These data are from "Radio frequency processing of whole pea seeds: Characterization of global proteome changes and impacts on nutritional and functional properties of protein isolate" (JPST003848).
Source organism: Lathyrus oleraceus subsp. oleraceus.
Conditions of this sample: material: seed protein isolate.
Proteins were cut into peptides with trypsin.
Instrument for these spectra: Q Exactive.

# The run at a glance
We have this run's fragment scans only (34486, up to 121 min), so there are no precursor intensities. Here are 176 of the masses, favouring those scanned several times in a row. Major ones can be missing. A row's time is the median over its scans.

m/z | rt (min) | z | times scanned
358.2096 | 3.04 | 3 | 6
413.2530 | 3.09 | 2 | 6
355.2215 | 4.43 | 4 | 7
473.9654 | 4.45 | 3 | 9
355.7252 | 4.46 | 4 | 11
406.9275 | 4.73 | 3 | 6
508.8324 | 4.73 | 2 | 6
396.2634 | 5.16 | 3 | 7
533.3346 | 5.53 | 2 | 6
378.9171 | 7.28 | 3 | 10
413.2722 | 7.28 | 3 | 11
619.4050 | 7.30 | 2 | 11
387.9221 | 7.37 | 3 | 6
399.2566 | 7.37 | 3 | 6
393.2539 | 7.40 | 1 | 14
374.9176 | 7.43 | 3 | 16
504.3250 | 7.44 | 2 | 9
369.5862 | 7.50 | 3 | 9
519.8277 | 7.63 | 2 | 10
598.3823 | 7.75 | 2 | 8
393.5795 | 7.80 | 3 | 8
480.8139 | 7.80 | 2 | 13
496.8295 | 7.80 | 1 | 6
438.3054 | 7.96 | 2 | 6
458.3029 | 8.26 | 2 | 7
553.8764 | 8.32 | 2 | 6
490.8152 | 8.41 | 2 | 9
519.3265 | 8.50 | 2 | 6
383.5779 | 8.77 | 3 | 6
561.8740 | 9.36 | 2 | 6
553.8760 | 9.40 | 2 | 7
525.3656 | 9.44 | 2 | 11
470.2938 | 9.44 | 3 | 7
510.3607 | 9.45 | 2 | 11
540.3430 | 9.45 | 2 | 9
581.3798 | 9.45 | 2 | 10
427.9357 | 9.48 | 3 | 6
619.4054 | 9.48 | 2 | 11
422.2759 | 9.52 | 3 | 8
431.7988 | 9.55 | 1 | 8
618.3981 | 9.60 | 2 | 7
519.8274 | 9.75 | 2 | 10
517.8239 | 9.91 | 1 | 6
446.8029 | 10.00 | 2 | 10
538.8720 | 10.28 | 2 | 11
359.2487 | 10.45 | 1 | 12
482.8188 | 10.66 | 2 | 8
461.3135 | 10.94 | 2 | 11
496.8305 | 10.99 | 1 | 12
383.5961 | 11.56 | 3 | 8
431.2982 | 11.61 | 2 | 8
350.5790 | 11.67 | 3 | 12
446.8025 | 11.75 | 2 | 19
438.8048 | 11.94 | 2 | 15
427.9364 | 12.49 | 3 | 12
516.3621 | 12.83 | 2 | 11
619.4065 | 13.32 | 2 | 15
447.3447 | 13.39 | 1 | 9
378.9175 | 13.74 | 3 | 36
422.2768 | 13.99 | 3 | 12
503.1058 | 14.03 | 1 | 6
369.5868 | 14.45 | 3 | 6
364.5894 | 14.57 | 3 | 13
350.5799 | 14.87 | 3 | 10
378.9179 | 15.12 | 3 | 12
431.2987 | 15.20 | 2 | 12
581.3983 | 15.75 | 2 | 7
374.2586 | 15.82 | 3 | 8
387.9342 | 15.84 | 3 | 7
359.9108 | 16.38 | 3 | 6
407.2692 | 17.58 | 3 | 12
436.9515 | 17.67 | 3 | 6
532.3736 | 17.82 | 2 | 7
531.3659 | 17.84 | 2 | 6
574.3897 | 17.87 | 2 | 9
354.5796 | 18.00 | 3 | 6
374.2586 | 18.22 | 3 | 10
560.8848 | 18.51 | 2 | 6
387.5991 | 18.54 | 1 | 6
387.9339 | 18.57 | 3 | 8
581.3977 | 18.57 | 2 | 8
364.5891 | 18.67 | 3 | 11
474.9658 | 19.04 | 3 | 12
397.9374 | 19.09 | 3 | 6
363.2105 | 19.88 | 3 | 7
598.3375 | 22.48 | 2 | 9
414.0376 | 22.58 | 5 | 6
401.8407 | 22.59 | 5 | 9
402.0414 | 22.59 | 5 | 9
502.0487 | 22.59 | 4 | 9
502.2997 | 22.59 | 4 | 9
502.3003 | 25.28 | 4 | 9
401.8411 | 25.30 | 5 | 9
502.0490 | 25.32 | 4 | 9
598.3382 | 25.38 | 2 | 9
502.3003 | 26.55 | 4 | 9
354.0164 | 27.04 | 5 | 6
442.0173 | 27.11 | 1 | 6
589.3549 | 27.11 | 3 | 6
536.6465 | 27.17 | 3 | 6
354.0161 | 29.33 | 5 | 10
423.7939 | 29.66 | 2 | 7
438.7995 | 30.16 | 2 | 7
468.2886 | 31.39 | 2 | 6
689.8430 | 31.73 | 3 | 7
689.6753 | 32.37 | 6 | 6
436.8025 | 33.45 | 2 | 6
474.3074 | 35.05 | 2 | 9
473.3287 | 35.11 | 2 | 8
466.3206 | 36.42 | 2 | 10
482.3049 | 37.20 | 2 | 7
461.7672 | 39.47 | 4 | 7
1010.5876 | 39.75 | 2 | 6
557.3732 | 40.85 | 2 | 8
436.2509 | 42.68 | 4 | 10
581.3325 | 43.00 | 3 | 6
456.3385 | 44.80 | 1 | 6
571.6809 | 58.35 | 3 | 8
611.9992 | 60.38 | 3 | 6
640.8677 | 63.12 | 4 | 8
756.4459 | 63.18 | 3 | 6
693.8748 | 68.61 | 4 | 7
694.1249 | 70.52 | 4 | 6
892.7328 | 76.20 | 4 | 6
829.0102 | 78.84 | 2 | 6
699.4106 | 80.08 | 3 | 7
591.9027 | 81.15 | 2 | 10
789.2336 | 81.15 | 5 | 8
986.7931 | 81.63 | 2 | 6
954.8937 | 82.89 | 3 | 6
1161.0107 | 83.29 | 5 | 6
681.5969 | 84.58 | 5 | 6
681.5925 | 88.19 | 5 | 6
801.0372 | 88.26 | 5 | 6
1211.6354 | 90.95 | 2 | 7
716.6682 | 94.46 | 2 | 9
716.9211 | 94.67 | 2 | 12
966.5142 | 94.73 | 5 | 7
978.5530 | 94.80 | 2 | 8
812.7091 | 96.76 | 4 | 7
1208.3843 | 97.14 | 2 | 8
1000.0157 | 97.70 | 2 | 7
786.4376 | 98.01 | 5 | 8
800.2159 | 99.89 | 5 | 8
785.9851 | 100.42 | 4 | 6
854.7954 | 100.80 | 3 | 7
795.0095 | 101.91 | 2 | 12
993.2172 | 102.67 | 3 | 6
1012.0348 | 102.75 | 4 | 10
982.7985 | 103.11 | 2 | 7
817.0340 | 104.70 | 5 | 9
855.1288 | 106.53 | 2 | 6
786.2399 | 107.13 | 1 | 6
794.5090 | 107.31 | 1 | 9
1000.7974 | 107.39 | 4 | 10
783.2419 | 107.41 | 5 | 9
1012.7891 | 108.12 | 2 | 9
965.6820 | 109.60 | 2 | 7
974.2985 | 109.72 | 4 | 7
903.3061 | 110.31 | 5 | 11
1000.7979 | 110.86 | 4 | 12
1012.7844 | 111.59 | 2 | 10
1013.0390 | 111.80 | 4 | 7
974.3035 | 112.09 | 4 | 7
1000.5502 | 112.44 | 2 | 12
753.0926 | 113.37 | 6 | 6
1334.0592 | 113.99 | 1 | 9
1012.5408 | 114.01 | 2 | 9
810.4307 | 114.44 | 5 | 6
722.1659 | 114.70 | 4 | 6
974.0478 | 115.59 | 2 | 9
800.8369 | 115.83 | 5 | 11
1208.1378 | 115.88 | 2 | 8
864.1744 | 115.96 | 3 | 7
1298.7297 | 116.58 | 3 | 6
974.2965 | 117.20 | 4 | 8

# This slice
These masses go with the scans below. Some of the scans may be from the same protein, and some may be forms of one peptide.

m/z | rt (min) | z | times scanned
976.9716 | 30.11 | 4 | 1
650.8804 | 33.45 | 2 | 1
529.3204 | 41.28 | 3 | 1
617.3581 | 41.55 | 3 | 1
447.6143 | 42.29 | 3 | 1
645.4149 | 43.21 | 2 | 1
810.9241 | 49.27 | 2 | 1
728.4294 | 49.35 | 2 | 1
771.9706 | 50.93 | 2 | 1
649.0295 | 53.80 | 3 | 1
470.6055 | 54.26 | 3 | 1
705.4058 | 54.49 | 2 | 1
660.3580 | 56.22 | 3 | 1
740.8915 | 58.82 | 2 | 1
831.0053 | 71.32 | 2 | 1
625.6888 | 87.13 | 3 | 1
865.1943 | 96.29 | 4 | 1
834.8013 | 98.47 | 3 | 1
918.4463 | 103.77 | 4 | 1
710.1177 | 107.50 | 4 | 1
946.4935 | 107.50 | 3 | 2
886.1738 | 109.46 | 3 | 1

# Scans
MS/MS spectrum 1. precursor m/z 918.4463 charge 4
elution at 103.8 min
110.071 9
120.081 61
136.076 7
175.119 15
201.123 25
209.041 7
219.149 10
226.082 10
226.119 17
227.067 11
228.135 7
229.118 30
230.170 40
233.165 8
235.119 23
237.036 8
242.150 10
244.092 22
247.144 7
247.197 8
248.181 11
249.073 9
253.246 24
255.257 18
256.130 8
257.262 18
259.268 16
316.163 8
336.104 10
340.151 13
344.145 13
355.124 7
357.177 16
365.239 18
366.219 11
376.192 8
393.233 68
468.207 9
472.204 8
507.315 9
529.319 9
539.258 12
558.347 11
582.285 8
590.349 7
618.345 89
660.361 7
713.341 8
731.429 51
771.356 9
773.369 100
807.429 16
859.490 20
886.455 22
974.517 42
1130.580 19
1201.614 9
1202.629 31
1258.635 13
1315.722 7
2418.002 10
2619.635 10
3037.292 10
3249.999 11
Peptide candidates: no reliable match

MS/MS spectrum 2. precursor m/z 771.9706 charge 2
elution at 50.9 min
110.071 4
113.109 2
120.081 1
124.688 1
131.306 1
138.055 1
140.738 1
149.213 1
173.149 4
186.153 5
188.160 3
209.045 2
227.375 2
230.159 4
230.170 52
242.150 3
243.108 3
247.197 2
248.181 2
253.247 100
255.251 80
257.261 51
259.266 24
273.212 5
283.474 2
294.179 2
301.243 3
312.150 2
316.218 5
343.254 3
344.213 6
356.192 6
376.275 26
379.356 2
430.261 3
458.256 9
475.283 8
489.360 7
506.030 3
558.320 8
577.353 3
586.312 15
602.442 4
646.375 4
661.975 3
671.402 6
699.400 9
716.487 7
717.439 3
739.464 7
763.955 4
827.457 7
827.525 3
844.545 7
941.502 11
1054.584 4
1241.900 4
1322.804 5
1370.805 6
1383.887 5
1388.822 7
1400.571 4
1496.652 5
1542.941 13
Peptide candidates:
#1 [TMT6plex]-NNQLQNLIK[TMT6plex] [very high, 99%]
From: Strictosidine synthase conserved region domain-containing protein (KIW84_013723, A0A9D5GY75)
Peaks accounted for:
tag ion 230.170
a1 316.218
b1 344.213
internal NQL 356.192
y1 376.275
a2 430.261
b2 458.256
y2 489.360
a3 558.320
b3 586.312
y3 602.442
a4 671.402
b4 699.400
y4 716.487
b5 827.457
y5-NH3 827.525
y5 844.545
b6 941.502
b7 1054.584
prec 1542.941

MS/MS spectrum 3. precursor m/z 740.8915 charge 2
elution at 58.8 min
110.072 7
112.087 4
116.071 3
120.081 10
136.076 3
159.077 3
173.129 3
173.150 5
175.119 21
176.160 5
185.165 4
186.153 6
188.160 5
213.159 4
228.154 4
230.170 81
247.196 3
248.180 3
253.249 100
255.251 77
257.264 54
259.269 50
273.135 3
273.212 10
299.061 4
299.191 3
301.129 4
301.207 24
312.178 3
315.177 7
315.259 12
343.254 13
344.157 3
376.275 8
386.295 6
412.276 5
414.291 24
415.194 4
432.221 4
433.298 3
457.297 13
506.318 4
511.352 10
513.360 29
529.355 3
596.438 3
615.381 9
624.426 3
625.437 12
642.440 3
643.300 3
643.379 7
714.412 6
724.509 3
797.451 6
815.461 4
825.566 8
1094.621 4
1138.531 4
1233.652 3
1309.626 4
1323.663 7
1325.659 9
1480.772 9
Peptide candidates:
#1 [TMT6plex]-LNWATFSAGER [very high, 99%]
From: Polyadenylate-binding protein rbp45 (KIW84_014910, A0A9D5BPB5)
Peaks accounted for:
imm. R-NH3 112.087
imm. F 120.081
y1 175.119
tag ion 230.170
a1 315.259
b1 343.254
y3-NH3 344.157
y4-NH3 415.194
y4 432.221
b2 457.297
a3 615.381
b3 643.379
b4 714.412
b5-H2O 797.451
b5 815.461
y10 1138.531
prec 1480.772

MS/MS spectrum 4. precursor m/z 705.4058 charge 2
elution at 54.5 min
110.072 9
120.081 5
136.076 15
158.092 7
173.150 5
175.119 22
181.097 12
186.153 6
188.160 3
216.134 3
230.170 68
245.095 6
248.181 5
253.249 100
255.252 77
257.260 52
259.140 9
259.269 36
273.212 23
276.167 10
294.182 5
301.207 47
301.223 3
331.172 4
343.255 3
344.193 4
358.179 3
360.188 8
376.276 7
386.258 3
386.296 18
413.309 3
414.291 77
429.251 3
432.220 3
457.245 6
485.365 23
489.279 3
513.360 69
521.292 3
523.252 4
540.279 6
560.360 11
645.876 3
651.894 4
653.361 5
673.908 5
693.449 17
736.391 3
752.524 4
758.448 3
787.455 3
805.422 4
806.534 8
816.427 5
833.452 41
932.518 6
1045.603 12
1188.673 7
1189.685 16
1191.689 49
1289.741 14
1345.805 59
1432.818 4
Peptide candidates:
#1 [TMT6plex]-ALVPM[Oxidation]IYTTR [very high, 99%]
From: DUF7733 domain-containing protein (KIW84_051905, A0A9D4WNB4)
Peaks accounted for:
imm. Y 136.076
y1-NH3 158.092
y1 175.119
tag ion 230.170
y2-NH3 259.140
a1 273.212
y2 276.167
b1 301.207
internal PM[Oxidation]I 358.179
y3-NH3 360.188
a2 386.296
b2 414.291
internal LVPM[Oxidation] 457.245
a3 485.365
b3 513.360
y4-NH3 523.252
y4 540.279
y5 653.361
b5-CH4SO 693.449
b6-CH4SO 806.534
y7-CH4SO 833.452
y8-CH4SO 932.518
y9-CH4SO 1045.603

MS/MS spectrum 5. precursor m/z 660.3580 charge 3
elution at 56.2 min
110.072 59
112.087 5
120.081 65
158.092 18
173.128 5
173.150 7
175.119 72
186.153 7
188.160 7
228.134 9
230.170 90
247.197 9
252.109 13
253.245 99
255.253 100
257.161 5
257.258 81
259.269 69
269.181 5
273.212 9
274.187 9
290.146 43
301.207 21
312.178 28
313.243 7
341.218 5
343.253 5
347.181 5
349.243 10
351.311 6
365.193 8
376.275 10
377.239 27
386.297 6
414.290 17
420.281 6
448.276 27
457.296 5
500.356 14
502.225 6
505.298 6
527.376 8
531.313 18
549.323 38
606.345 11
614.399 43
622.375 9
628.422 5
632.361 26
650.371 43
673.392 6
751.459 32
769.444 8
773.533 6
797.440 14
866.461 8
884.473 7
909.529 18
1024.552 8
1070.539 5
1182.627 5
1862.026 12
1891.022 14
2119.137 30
Peptide candidates:
#1 [TMT6plex]-FATTFSADGTHNLIVR [very high, 99%]
From: PCI domain-containing protein (KIW84_050394, A0A9D5A9A8)
Peaks accounted for:
imm. H 110.072
imm. R-NH3 112.087
imm. F 120.081
y1-NH3 158.092
y1 175.119
internal NL 228.134
tag ion 230.170
internal HN 252.109
y2-NH3 257.161
y2 274.187
internal NLI 341.218
a1 349.243
internal HNL 365.193
b1 377.239
a2 420.281
b2 448.276
y4 500.356
b3-H2O 531.313
b3 549.323
y5 614.399
a4 622.375
b4-H2O 632.361
b4 650.371
y6 751.459
a5 769.444
b5 797.440
b6-H2O 866.461
b6 884.473
y8 909.529
y9 1024.552
b8 1070.539
y11 1182.627

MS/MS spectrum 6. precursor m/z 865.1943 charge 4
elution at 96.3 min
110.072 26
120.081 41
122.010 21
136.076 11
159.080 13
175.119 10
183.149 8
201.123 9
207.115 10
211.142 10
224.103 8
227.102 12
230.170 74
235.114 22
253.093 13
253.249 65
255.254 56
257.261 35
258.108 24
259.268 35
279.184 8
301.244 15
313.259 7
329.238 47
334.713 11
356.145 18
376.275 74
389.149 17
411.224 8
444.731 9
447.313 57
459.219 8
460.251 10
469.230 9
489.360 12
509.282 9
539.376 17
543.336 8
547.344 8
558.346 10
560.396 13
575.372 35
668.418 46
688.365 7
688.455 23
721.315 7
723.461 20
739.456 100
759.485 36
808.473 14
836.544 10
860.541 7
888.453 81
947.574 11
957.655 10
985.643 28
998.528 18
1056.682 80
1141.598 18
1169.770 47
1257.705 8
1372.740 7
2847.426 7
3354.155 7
Peptide candidates:
#1 [+229.1629]-VPLEAC[+45.9877]LASFSSPEEIHDFYSTALQAK[+229.1629] [high, 90%]
From: Ubiquitin carboxyl-terminal hydrolase (KIW84_056941, A0A9D5AN76)
Peaks accounted for:
imm. H 110.072
imm. F 120.081
imm. Y 136.076
internal PL-CO 183.149
internal PL 211.142
internal PE 227.102
tag ion 230.170
internal HD 253.093
a1 301.244
b1 329.238
internal PEE 356.145
y1 376.275
internal PLEA 411.224
y2 447.313
internal PEEI 469.230
b3 539.376
y3-NH3 558.346
y3 575.372
b4 668.418
y4 688.455
internal PEEIHD 721.315
b5 739.456
y6 860.541
b6 888.453
y7 947.574
b9-H2O 1141.598
y9 1257.705
y10 1372.740

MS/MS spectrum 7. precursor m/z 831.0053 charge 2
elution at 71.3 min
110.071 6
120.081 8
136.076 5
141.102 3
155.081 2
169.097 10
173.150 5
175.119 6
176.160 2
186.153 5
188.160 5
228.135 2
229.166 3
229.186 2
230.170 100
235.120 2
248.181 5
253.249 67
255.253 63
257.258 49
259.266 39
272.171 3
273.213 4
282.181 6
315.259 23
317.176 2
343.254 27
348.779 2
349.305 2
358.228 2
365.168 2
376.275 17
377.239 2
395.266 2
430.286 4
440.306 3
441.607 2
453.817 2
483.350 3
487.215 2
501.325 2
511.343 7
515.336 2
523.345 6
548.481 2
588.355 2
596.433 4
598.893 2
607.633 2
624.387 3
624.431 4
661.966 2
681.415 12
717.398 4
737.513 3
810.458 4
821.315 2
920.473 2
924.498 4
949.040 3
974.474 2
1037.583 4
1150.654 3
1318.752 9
Peptide candidates:
#1 [TMT6plex]-LPALLNEGTFK[TMT6plex] [very high, 99%]
From: Chalcone--flavanone isomerase (CHI, P41089)
Peaks accounted for:
imm. F 120.081
tag ion 230.170
internal PAL 282.181
a1 315.259
b1 343.254
y1 376.275
internal PALL 395.266
b2 440.306
a3 483.350
b3 511.343
y2 523.345
a4 596.433
y3 624.387
b4 624.431
y4 681.415
b5 737.513
y5 810.458
y6 924.498
y7 1037.583
y8 1150.654
y10 1318.752

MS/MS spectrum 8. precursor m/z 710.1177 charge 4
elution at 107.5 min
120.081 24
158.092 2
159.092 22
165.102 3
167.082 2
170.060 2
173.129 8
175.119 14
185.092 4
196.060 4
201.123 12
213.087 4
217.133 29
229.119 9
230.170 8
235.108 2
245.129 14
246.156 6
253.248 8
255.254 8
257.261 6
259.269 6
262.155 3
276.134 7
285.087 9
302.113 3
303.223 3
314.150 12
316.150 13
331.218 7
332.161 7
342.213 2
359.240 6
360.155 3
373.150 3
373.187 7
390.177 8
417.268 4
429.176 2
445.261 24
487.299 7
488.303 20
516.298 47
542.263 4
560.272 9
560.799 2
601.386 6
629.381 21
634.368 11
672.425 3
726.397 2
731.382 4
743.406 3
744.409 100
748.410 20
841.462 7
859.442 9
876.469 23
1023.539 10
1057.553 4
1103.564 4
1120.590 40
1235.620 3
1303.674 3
Peptide candidates:
#1 [TMT6plex]-TNALDPFSLDLWDPFQNFQLAR [moderate, 75%]
#2 something else [very low, 25%]
Peaks accounted for:
imm. F 120.081
y1-NH3 158.092
imm. W 159.092
internal SL-CO 173.129
y1 175.119
internal DP-CO 185.092
internal SL 201.123
internal DP 213.087
internal PF-CO 217.133
internal LD 229.119
tag ion 230.170
internal FS 235.108
internal PF 245.129
y2 246.156
internal FQ 276.134
internal WD 302.113
a1 303.223
internal PFS-H2O 314.150
internal SLD 316.150
b1 331.218
internal PFS 332.161
y3-NH3 342.213
y3 359.240
internal DPF 360.155
internal PFQ 373.187
internal FQN 390.177
a2 417.268
b2 445.261
y4 487.299
a3 488.303
b3 516.298
internal PFSLD 560.272
y9^2 560.799
a4 601.386
b4 629.381
y5 634.368
b5-H2O 726.397
y6-NH3 731.382
b5 744.409
y6 748.410
b6 841.462
y7-NH3 859.442
y7 876.469
y8 1023.539
b8-H2O 1057.553
y9-NH3 1103.564
y9 1120.590
y10 1235.620
b10 1303.674

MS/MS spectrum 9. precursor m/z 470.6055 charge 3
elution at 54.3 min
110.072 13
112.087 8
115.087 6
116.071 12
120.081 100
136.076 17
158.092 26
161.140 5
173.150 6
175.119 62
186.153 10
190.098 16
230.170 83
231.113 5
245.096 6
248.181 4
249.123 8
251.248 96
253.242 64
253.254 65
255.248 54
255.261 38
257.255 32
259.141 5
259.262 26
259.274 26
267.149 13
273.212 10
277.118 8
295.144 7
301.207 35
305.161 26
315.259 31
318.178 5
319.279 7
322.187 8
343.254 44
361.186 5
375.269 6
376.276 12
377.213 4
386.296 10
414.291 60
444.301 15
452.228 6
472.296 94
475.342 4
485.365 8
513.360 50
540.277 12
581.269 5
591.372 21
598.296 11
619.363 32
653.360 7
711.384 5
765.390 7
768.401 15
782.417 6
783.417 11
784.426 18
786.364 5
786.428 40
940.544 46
The same neutral mass as scan 4, at another charge and at about the same time. Shared peaks include scan 4's b1, b2, b3, y1, y4 and y5.
Peptide candidates:
#1 [TMT6plex]-ALVPM[Oxidation]IYTTR [very high, 99%]
From: DUF7733 domain-containing protein (KIW84_051905, A0A9D4WNB4)
Peaks accounted for:
imm. R-NH3 112.087
imm. Y 136.076
y1-NH3 158.092
y1 175.119
tag ion 230.170
y2-NH3 259.141
a1 273.212
b1 301.207
y5-H2O^2 318.178
y3 377.213
a2 386.296
b2 414.291
a3 485.365
b3 513.360
y4 540.277
y5 653.360

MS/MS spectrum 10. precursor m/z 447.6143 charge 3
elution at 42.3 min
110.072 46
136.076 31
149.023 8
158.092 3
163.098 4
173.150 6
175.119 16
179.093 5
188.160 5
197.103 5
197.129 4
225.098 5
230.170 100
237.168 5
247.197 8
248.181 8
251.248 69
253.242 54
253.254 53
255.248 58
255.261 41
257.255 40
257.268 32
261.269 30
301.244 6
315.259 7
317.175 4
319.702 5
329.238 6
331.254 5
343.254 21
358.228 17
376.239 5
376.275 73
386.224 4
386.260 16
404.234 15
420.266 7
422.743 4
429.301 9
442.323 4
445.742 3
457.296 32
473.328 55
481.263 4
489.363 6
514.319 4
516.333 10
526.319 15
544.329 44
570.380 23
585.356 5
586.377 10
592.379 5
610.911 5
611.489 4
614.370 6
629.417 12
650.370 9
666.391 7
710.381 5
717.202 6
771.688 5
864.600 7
Peptide candidates:
#1 [TMT6plex]-VGASINPPK[TMT6plex] [high, 95%]
From: Ubiquitin carboxyl-terminal hydrolase (KIW84_056941, A0A9D5AN76)
Peaks accounted for:
tag ion 230.170
y2^2 237.168
a1 301.244
b1 329.238
y1 376.275
b2 386.260
a3 429.301
b3 457.296
y2 473.328
a4 516.333
b4-H2O 526.319
b4 544.329
y3 570.380

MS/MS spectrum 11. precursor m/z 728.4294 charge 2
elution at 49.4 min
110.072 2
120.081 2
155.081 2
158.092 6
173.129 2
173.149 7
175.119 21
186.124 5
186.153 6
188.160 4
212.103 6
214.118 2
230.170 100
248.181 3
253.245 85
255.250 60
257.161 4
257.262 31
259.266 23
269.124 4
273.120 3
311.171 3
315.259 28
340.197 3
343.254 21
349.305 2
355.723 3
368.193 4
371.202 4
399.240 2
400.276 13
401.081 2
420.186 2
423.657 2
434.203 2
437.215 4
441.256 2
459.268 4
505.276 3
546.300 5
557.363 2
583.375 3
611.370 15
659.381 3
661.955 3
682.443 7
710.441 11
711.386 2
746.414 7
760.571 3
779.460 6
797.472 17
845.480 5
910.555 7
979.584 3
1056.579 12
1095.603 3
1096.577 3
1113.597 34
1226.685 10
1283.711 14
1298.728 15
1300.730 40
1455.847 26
Peptide candidates:
#1 [TMT6plex]-IGPNVSISANVR [very high, 99%]
From: Uncharacterized protein (KIW84_012013, A0A9D5BGI8)
Peaks accounted for:
y1-NH3 158.092
y1 175.119
tag ion 230.170
y2-NH3 257.161
internal GPN 269.124
internal SAN 273.120
internal PNV 311.171
a1 315.259
b1 343.254
internal GPNV 368.193
y3-NH3 371.202
b2 400.276
y4-H2O 441.256
y4 459.268
y5 546.300
a4 583.375
b4 611.370
y6 659.381
a5 682.443
b5 710.441
y7 746.414
b6-H2O 779.460
b6 797.472
y8 845.480
b7 910.555
b8-H2O 979.584
y10 1056.579
y11-NH3 1096.577
y11 1113.597
prec 1455.847

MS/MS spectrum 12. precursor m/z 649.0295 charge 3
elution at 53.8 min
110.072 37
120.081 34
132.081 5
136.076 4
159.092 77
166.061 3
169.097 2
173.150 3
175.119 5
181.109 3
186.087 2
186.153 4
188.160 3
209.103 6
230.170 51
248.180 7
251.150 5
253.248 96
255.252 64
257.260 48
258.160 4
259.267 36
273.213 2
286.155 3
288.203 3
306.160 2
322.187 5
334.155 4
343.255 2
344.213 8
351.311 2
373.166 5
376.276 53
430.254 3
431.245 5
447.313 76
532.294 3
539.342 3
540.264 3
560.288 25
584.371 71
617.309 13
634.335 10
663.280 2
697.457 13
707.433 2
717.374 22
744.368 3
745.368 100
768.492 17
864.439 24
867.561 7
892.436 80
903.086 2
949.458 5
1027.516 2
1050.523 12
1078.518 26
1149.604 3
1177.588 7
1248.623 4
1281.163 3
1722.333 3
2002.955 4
Peptide candidates:
#1 [TMT6plex]-NSEGQFWVALHAK[TMT6plex] [very high, 99%]
From: Protein STRICTOSIDINE SYNTHASE-LIKE 10 (KIW84_032596, A0A9D4XUP5)
Peaks accounted for:
imm. H 110.072
imm. F 120.081
imm. W 159.092
internal HA-CO 181.109
internal GQ 186.087
internal HA 209.103
tag ion 230.170
internal LH 251.150
internal WV-CO 258.160
internal WV 286.155
internal FW-CO 306.160
internal ALH 322.187
internal FW 334.155
b1 344.213
y1 376.276
b2 431.245
y2 447.313
a3 532.294
b3 560.288
y3 584.371
b4 617.309
y4 697.457
a5 717.374
b5 745.368
y5 768.492
a6 864.439
y6 867.561
b6 892.436
a7 1050.523
b7 1078.518
b8 1177.588
b9 1248.623

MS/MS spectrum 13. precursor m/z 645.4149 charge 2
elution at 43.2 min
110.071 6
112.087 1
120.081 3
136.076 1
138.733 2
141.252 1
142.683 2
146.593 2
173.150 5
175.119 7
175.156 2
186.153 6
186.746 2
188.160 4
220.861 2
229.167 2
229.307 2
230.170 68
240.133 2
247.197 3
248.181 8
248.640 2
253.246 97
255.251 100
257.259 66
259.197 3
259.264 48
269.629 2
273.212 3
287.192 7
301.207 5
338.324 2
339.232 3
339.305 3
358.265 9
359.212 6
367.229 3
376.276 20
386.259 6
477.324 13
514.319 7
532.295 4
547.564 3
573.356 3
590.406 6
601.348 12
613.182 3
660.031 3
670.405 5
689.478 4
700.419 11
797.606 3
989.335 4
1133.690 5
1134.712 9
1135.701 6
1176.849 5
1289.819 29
Peptide candidates:
#1 [TMT6plex]-GVQSVITK[TMT6plex] [high, 90%]
From: phosphopyruvate hydratase (KIW84_020109, A0A9D4Y9L9)
Peaks accounted for:
tag ion 230.170
a1 259.197
b1 287.192
a2 358.265
y1 376.276
b2 386.259
y2 477.324
b3 514.319
a4 573.356
y3 590.406
b4 601.348
y4 689.478
b5 700.419
prec 1289.819

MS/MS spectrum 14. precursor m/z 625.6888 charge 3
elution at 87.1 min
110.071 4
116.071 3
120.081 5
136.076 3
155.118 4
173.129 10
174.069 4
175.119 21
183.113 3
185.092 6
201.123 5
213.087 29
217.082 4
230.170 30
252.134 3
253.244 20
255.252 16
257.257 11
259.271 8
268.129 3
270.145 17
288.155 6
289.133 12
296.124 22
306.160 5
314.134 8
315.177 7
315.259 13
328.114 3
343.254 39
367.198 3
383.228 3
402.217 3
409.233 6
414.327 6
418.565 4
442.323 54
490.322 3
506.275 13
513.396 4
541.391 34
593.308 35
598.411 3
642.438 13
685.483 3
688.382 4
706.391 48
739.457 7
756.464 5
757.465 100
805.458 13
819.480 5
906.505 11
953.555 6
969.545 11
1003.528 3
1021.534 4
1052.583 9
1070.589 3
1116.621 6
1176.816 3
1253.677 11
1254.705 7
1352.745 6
Peptide candidates:
#1 [TMT6plex]-IVVTDPDTVLSSLMR [very high, 99%]
From: Multiple inositol polyphosphate phosphatase 1 (KIW84_053807, A0A9D4WTP7)
Peaks accounted for:
internal VT-CO 173.129
y1 175.119
internal VT-H2O 183.113
internal DP-CO 185.092
internal VT 201.123
internal DP 213.087
internal TD 217.082
tag ion 230.170
y5-H2O^2 288.155
y2-NH3 289.133
internal TDP-H2O 296.124
y2 306.160
internal TDP 314.134
a1 315.259
internal DPD 328.114
b1 343.254
y3-NH3 402.217
a2 414.327
b2 442.323
y4 506.275
a3 513.396
b3 541.391
y5 593.308
b4 642.438
y6-H2O 688.382
y6 706.391
b5-H2O 739.457
b5 757.465
y7 805.458
y8 906.505
b7 969.545
y9-H2O 1003.528
y9 1021.534
b8-H2O 1052.583
b8 1070.589

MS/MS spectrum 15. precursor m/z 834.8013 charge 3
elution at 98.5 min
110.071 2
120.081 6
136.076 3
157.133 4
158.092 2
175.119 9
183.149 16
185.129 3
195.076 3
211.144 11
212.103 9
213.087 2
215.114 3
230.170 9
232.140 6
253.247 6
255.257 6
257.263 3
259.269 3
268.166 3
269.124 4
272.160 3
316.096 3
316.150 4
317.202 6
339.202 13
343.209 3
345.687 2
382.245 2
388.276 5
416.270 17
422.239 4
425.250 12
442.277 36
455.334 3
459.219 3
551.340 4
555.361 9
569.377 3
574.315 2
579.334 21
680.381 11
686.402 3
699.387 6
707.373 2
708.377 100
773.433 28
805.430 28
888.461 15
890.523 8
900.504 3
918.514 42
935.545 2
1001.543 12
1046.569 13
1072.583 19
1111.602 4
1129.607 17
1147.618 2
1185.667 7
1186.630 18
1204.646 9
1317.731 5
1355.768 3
Peptide candidates:
#1 [TMT6plex]-SVYEPLQTGLIAIDSMIPIGR [very high, 99%]
From: ATP synthase subunit alpha, chloroplastic (atpA, P08215)
Peaks accounted for:
imm. Y 136.076
internal IA-CO 157.133
y1-NH3 158.092
y1 175.119
internal PL-CO 183.149
internal IA 185.129
internal PL 211.144
y2-NH3 215.114
tag ion 230.170
y2 232.140
internal PIG 268.166
internal TGL 272.160
internal IDS 316.150
b1 317.202
internal PLQ 339.202
a2 388.276
b2 416.270
y4-NH3 425.250
y4 442.277
a3 551.340
y5 555.361
b3 579.334
a4 680.381
y6 686.402
b4 708.377
y7 773.433
b5 805.430
y8 888.461
a6 890.523
b6-H2O 900.504
b6 918.514
y9 1001.543
b7 1046.569
y10 1072.583
b8-H2O 1129.607
b8 1147.618
y11 1185.667
b9-H2O 1186.630
b9 1204.646
b10 1317.731
y13 1355.768

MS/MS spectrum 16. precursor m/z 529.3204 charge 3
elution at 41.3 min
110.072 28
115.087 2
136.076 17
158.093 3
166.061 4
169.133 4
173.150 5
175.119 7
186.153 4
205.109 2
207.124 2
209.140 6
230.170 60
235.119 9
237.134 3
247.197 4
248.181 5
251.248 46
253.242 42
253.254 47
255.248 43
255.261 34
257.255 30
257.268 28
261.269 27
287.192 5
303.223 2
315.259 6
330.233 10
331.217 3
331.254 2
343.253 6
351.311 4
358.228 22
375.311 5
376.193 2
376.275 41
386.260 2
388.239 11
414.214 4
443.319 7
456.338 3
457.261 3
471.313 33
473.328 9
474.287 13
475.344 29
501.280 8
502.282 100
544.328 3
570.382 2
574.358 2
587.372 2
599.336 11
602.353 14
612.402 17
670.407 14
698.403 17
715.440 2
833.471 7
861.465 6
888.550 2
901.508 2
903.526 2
Peptide candidates:
#1 [TMT6plex]-TGNPVYLHVK[TMT6plex] [very high, 99%]
From: Ubiquitin carboxyl-terminal hydrolase (KIW84_056941, A0A9D5AN76)
Peaks accounted for:
imm. H 110.072
imm. Y 136.076
tag ion 230.170
a1 303.223
b1 331.217
y1 376.275
b2 388.239
internal YLH 414.214
a3 474.287
y2 475.344
b3 502.282
b4 599.336
y3 612.402
a5 670.407
b5 698.403
a6 833.471
b6 861.465
y5 888.550

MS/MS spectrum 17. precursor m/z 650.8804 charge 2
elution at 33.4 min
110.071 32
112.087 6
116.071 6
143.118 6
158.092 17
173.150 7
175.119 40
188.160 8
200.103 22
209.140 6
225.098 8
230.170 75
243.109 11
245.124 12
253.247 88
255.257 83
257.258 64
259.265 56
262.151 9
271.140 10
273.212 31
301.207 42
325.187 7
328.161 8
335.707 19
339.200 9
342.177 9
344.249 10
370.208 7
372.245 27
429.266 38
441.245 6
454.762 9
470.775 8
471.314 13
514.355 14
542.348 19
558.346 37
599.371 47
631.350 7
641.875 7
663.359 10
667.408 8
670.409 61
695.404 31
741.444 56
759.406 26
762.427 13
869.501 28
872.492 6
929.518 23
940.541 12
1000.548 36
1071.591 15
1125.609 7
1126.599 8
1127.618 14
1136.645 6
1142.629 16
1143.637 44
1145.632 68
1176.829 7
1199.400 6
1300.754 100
Peptide candidates:
#1 [TMT6plex]-AAGIGAAQAVSR [very high, 99%]
From: Outer envelope pore protein 16-2, chloroplastic (KIW84_014402, A0A9D5GZ63)
Peaks accounted for:
imm. R-NH3 112.087
y1-NH3 158.092
y1 175.119
internal GAA 200.103
tag ion 230.170
y2-NH3 245.124
y2 262.151
internal AAQ 271.140
a1 273.212
b1 301.207
internal GAAQ 328.161
internal AAQA 342.177
a2 344.249
internal AQAV 370.208
b2 372.245
b3 429.266
a4 514.355
b4 542.348
b5 599.371
y6 631.350
prec-H2O^2 641.875
b6 670.409
b7 741.444
y8 759.406
b8 869.501
y9 872.492
y10 929.518
b9 940.541
y11 1000.548
prec 1300.754

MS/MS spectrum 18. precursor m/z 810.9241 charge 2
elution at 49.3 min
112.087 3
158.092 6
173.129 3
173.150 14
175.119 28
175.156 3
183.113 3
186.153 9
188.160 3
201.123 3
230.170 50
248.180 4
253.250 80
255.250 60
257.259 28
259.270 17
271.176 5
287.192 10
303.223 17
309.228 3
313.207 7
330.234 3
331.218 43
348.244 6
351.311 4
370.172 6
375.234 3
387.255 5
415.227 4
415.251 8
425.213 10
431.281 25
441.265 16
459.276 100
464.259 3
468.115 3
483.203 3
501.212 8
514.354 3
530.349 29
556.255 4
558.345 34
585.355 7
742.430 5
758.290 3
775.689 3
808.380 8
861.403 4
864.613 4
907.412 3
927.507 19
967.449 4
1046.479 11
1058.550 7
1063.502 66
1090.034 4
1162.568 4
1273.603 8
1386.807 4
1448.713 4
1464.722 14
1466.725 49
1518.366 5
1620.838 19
Peptide candidates:
#1 [TMT6plex]-TQVPSAGGMMGSLR [very high, 99%]
From: DUF7733 domain-containing protein (KIW84_051905, A0A9D4WNB4)
Peaks accounted for:
imm. R-NH3 112.087
y1-NH3 158.092
internal SL-CO 173.129
y1 175.119
internal SL-H2O 183.113
internal SL 201.123
tag ion 230.170
y2-NH3 271.176
a1 303.223
b1 331.218
internal PSAGG 370.172
y3 375.234
y4-NH3 415.227
a2 431.281
b2-H2O 441.265
b2 459.276
internal PSAGGM 501.212
a3 530.349
b3 558.345
b5 742.430
y8 808.380
y9-H2O 861.403
b8 927.507
y11-NH3 1046.479
b9 1058.550
y11 1063.502
y12 1162.568
y13-NH3 1273.603
prec 1620.838

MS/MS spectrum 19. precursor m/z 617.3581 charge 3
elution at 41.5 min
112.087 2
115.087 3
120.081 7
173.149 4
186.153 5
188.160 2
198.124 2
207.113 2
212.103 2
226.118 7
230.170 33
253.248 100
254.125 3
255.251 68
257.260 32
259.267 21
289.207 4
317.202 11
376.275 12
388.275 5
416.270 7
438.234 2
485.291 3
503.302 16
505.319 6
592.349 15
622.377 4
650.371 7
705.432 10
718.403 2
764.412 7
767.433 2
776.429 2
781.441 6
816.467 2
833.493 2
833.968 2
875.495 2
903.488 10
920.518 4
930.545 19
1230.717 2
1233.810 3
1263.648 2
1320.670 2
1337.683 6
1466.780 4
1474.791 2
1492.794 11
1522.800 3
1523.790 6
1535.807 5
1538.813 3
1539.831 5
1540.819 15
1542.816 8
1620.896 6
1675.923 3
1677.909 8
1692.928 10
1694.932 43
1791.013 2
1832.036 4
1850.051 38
Peptide candidates:
#1 [TMT6plex]-SVSFNRPQLSEK[TMT6plex] [very high, 99%]
From: DUF7733 domain-containing protein (KIW84_051905, A0A9D4WNB4)
Peaks accounted for:
imm. R-NH3 112.087
imm. F 120.081
tag ion 230.170
a1 289.207
b1 317.202
y1 376.275
a2 388.275
b2 416.270
b3-H2O 485.291
b3 503.302
y2 505.319
y3 592.349
a4 622.377
b4 650.371
y4 705.432
b5 764.412
y11^2 767.433
y5-NH3 816.467
y5 833.493
b6-NH3 903.488
b6 920.518
y6 930.545
b11 1474.791
prec 1850.051

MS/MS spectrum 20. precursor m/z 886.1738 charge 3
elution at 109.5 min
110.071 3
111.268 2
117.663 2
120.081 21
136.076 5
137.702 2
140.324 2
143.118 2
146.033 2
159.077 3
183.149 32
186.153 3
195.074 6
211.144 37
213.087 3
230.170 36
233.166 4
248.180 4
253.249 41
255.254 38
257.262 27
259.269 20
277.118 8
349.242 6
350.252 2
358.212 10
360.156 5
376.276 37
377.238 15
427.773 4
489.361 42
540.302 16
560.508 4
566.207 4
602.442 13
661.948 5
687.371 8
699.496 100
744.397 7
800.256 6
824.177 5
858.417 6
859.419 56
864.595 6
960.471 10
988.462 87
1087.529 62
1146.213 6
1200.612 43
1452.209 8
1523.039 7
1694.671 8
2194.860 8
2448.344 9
Peptide candidates:
#1 [TMT6plex]-FYFGDEVLPLFETGIPLLK[TMT6plex] [very high, 99%]
From: ribose-phosphate diphosphokinase (KIW84_055166, A0A9D5AL12)
Peaks accounted for:
imm. F 120.081
imm. Y 136.076
internal TG 159.077
internal LP-CO 183.149
internal LP 211.144
tag ion 230.170
internal FE 277.118
a1 349.242
y4^2 350.252
internal PLF 358.212
y1 376.276
b1 377.238
y2 489.361
b2 540.302
y3 602.442
b3 687.371
y4 699.496
b4 744.397
b5 859.419
a6 960.471
b6 988.462
b7 1087.529
b8 1200.612

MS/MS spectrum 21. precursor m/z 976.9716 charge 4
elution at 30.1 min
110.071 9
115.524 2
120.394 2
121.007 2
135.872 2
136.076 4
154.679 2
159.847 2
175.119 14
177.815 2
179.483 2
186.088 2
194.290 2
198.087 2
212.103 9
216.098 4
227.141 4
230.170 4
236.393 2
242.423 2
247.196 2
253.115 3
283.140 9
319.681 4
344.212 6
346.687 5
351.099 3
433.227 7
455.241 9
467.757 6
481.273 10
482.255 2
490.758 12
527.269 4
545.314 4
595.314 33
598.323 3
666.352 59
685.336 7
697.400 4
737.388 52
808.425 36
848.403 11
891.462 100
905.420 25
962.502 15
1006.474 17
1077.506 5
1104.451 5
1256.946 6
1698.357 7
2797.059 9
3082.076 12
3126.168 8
Peptide candidates:
#1 [TMT6plex]-NHNAAATAVNTLGQGQNHTTGTGGNPNATGYGTGGTHR [high, 90%]
From: Seed albumin protein of a late embryogenesis abundant group 1 (SCA, A0A8J9XGW9)
Peaks accounted for:
imm. H 110.071
imm. Y 136.076
y1 175.119
internal NA 186.088
internal NT-H2O 198.087
internal NP 212.103
internal NT 216.098
tag ion 230.170
internal PNA 283.140
b1 344.212
b7^2 455.241
b2 481.273
b8^2 490.758
y5 527.269
b3 595.314
b4 666.352
y7 685.336
b5 737.388
b6 808.425
y8 848.403
b7-H2O 891.462
y9 905.420
b8-H2O 962.502
y10 1006.474
y11 1077.506

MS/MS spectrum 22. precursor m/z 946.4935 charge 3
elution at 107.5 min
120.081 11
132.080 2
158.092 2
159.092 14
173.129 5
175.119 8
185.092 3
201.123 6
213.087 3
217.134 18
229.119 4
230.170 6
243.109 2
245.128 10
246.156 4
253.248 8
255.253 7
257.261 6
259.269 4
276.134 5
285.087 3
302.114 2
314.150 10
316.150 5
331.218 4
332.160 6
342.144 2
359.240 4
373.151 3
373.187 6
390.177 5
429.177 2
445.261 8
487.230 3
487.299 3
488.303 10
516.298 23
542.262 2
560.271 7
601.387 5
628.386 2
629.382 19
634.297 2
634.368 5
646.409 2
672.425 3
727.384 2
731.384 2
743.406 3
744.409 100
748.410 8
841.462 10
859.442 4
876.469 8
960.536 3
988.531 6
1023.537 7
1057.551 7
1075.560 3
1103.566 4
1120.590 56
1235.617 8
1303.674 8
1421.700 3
Peptide candidates:
#1 [TMT6plex]-TNALDPFSLDLWDPFQNFQLAR [moderate, 75%]
#2 something else [very low, 25%]
Peaks accounted for:
imm. F 120.081
y1-NH3 158.092
imm. W 159.092
internal SL-CO 173.129
y1 175.119
internal DP-CO 185.092
internal SL 201.123
internal DP 213.087
internal PF-CO 217.134
internal LD 229.119
tag ion 230.170
internal QN 243.109
internal PF 245.128
y2 246.156
internal FQ 276.134
internal WD 302.114
internal PFS-H2O 314.150
internal SLD 316.150
b1 331.218
internal PFS 332.160
y3 359.240
internal PFQ 373.187
internal FQN 390.177
b2 445.261
internal PFQN 487.230
y4 487.299
a3 488.303
b3 516.298
internal PFSLD 560.271
a4 601.387
b4 629.382
internal PFQNF 634.297
y5 634.368
b5-NH3 727.384
y6-NH3 731.384
b5 744.409
y6 748.410
b6 841.462
y7-NH3 859.442
y7 876.469
a7 960.536
b7 988.531
y8 1023.537
b8-H2O 1057.551
b8 1075.560
y9-NH3 1103.566
y9 1120.590
y10 1235.617
b10 1303.674
y11 1421.700

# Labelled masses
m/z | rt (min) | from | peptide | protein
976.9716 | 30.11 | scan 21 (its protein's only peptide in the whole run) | [TMT6plex]-NHNAAATAVNTLGQGQNHTTGTGGNPNATGYGTGGTHR | SCA (rests on one peptide)
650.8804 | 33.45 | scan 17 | [TMT6plex]-AAGIGAAQAVSR | Outer envelope pore protein 16-2, chloroplastic (A0A9D5GZ63)
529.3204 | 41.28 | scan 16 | [TMT6plex]-TGNPVYLHVK[TMT6plex] | Ubiquitin carboxyl-terminal hydrolase (A0A9D5AN76)
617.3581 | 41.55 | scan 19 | [TMT6plex]-SVSFNRPQLSEK[TMT6plex] | DUF7733 domain-containing protein (A0A9D4WNB4)
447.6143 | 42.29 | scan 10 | [TMT6plex]-VGASINPPK[TMT6plex] | Ubiquitin carboxyl-terminal hydrolase (A0A9D5AN76)
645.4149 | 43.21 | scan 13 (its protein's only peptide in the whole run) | [TMT6plex]-GVQSVITK[TMT6plex] | phosphopyruvate hydratase (A0A9D4Y9L9) (rests on one peptide)
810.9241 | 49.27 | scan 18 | [TMT6plex]-TQVPSAGGMMGSLR | DUF7733 domain-containing protein (A0A9D4WNB4)
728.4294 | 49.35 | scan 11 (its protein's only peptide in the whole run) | [TMT6plex]-IGPNVSISANVR | Uncharacterized protein (A0A9D5BGI8) (rests on one peptide)
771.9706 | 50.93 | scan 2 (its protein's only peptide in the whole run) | [TMT6plex]-NNQLQNLIK[TMT6plex] | Strictosidine synthase conserved region domain-containing protein (A0A9D5GY75) (rests on one peptide)
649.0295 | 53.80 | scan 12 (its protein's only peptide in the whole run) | [TMT6plex]-NSEGQFWVALHAK[TMT6plex] | Protein STRICTOSIDINE SYNTHASE-LIKE 10 (A0A9D4XUP5) (rests on one peptide)
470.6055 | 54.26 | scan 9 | [TMT6plex]-ALVPM[Oxidation]IYTTR | DUF7733 domain-containing protein (A0A9D4WNB4)
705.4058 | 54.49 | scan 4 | [TMT6plex]-ALVPM[Oxidation]IYTTR | DUF7733 domain-containing protein (A0A9D4WNB4)
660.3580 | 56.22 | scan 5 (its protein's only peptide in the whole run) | [TMT6plex]-FATTFSADGTHNLIVR | PCI domain-containing protein (A0A9D5A9A8) (rests on one peptide)
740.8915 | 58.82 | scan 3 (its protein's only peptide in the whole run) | [TMT6plex]-LNWATFSAGER | Polyadenylate-binding protein rbp45 (A0A9D5BPB5) (rests on one peptide)
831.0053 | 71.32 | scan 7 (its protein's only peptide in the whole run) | [TMT6plex]-LPALLNEGTFK[TMT6plex] | CHI (rests on one peptide)
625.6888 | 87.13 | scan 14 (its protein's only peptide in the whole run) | [TMT6plex]-IVVTDPDTVLSSLMR | Multiple inositol polyphosphate phosphatase 1 (A0A9D4WTP7) (rests on one peptide)
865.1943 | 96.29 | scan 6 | [+229.1629]-VPLEAC[+45.9877]LASFSSPEEIHDFYSTALQAK[+229.1629] | Ubiquitin carboxyl-terminal hydrolase (A0A9D5AN76)
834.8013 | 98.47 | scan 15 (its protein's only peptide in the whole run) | [TMT6plex]-SVYEPLQTGLIAIDSMIPIGR | atpA (rests on one peptide)
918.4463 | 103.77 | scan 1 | no label | -
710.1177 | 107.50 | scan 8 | [TMT6plex]-TNALDPFSLDLWDPFQNFQLAR (uncertain) | -
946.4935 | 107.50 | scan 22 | [TMT6plex]-TNALDPFSLDLWDPFQNFQLAR (uncertain) | -
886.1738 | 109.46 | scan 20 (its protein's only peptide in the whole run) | [TMT6plex]-FYFGDEVLPLFETGIPLLK[TMT6plex] | ribose-phosphate diphosphokinase (A0A9D5AL12) (rests on one peptide)

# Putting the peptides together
- Scans 4, 9, 18 and 19: 3 peptides of DUF7733 domain-containing protein (KIW84_051905, A0A9D4WNB4). These scans cover residues 98-111, 239-248 and 354-365 of its 368 residues.
- Scans 6, 10 and 16: 3 peptides of Ubiquitin carboxyl-terminal hydrolase (KIW84_056941, A0A9D5AN76). These scans cover residues 60-69, 518-544 and 785-793 of its 807 residues.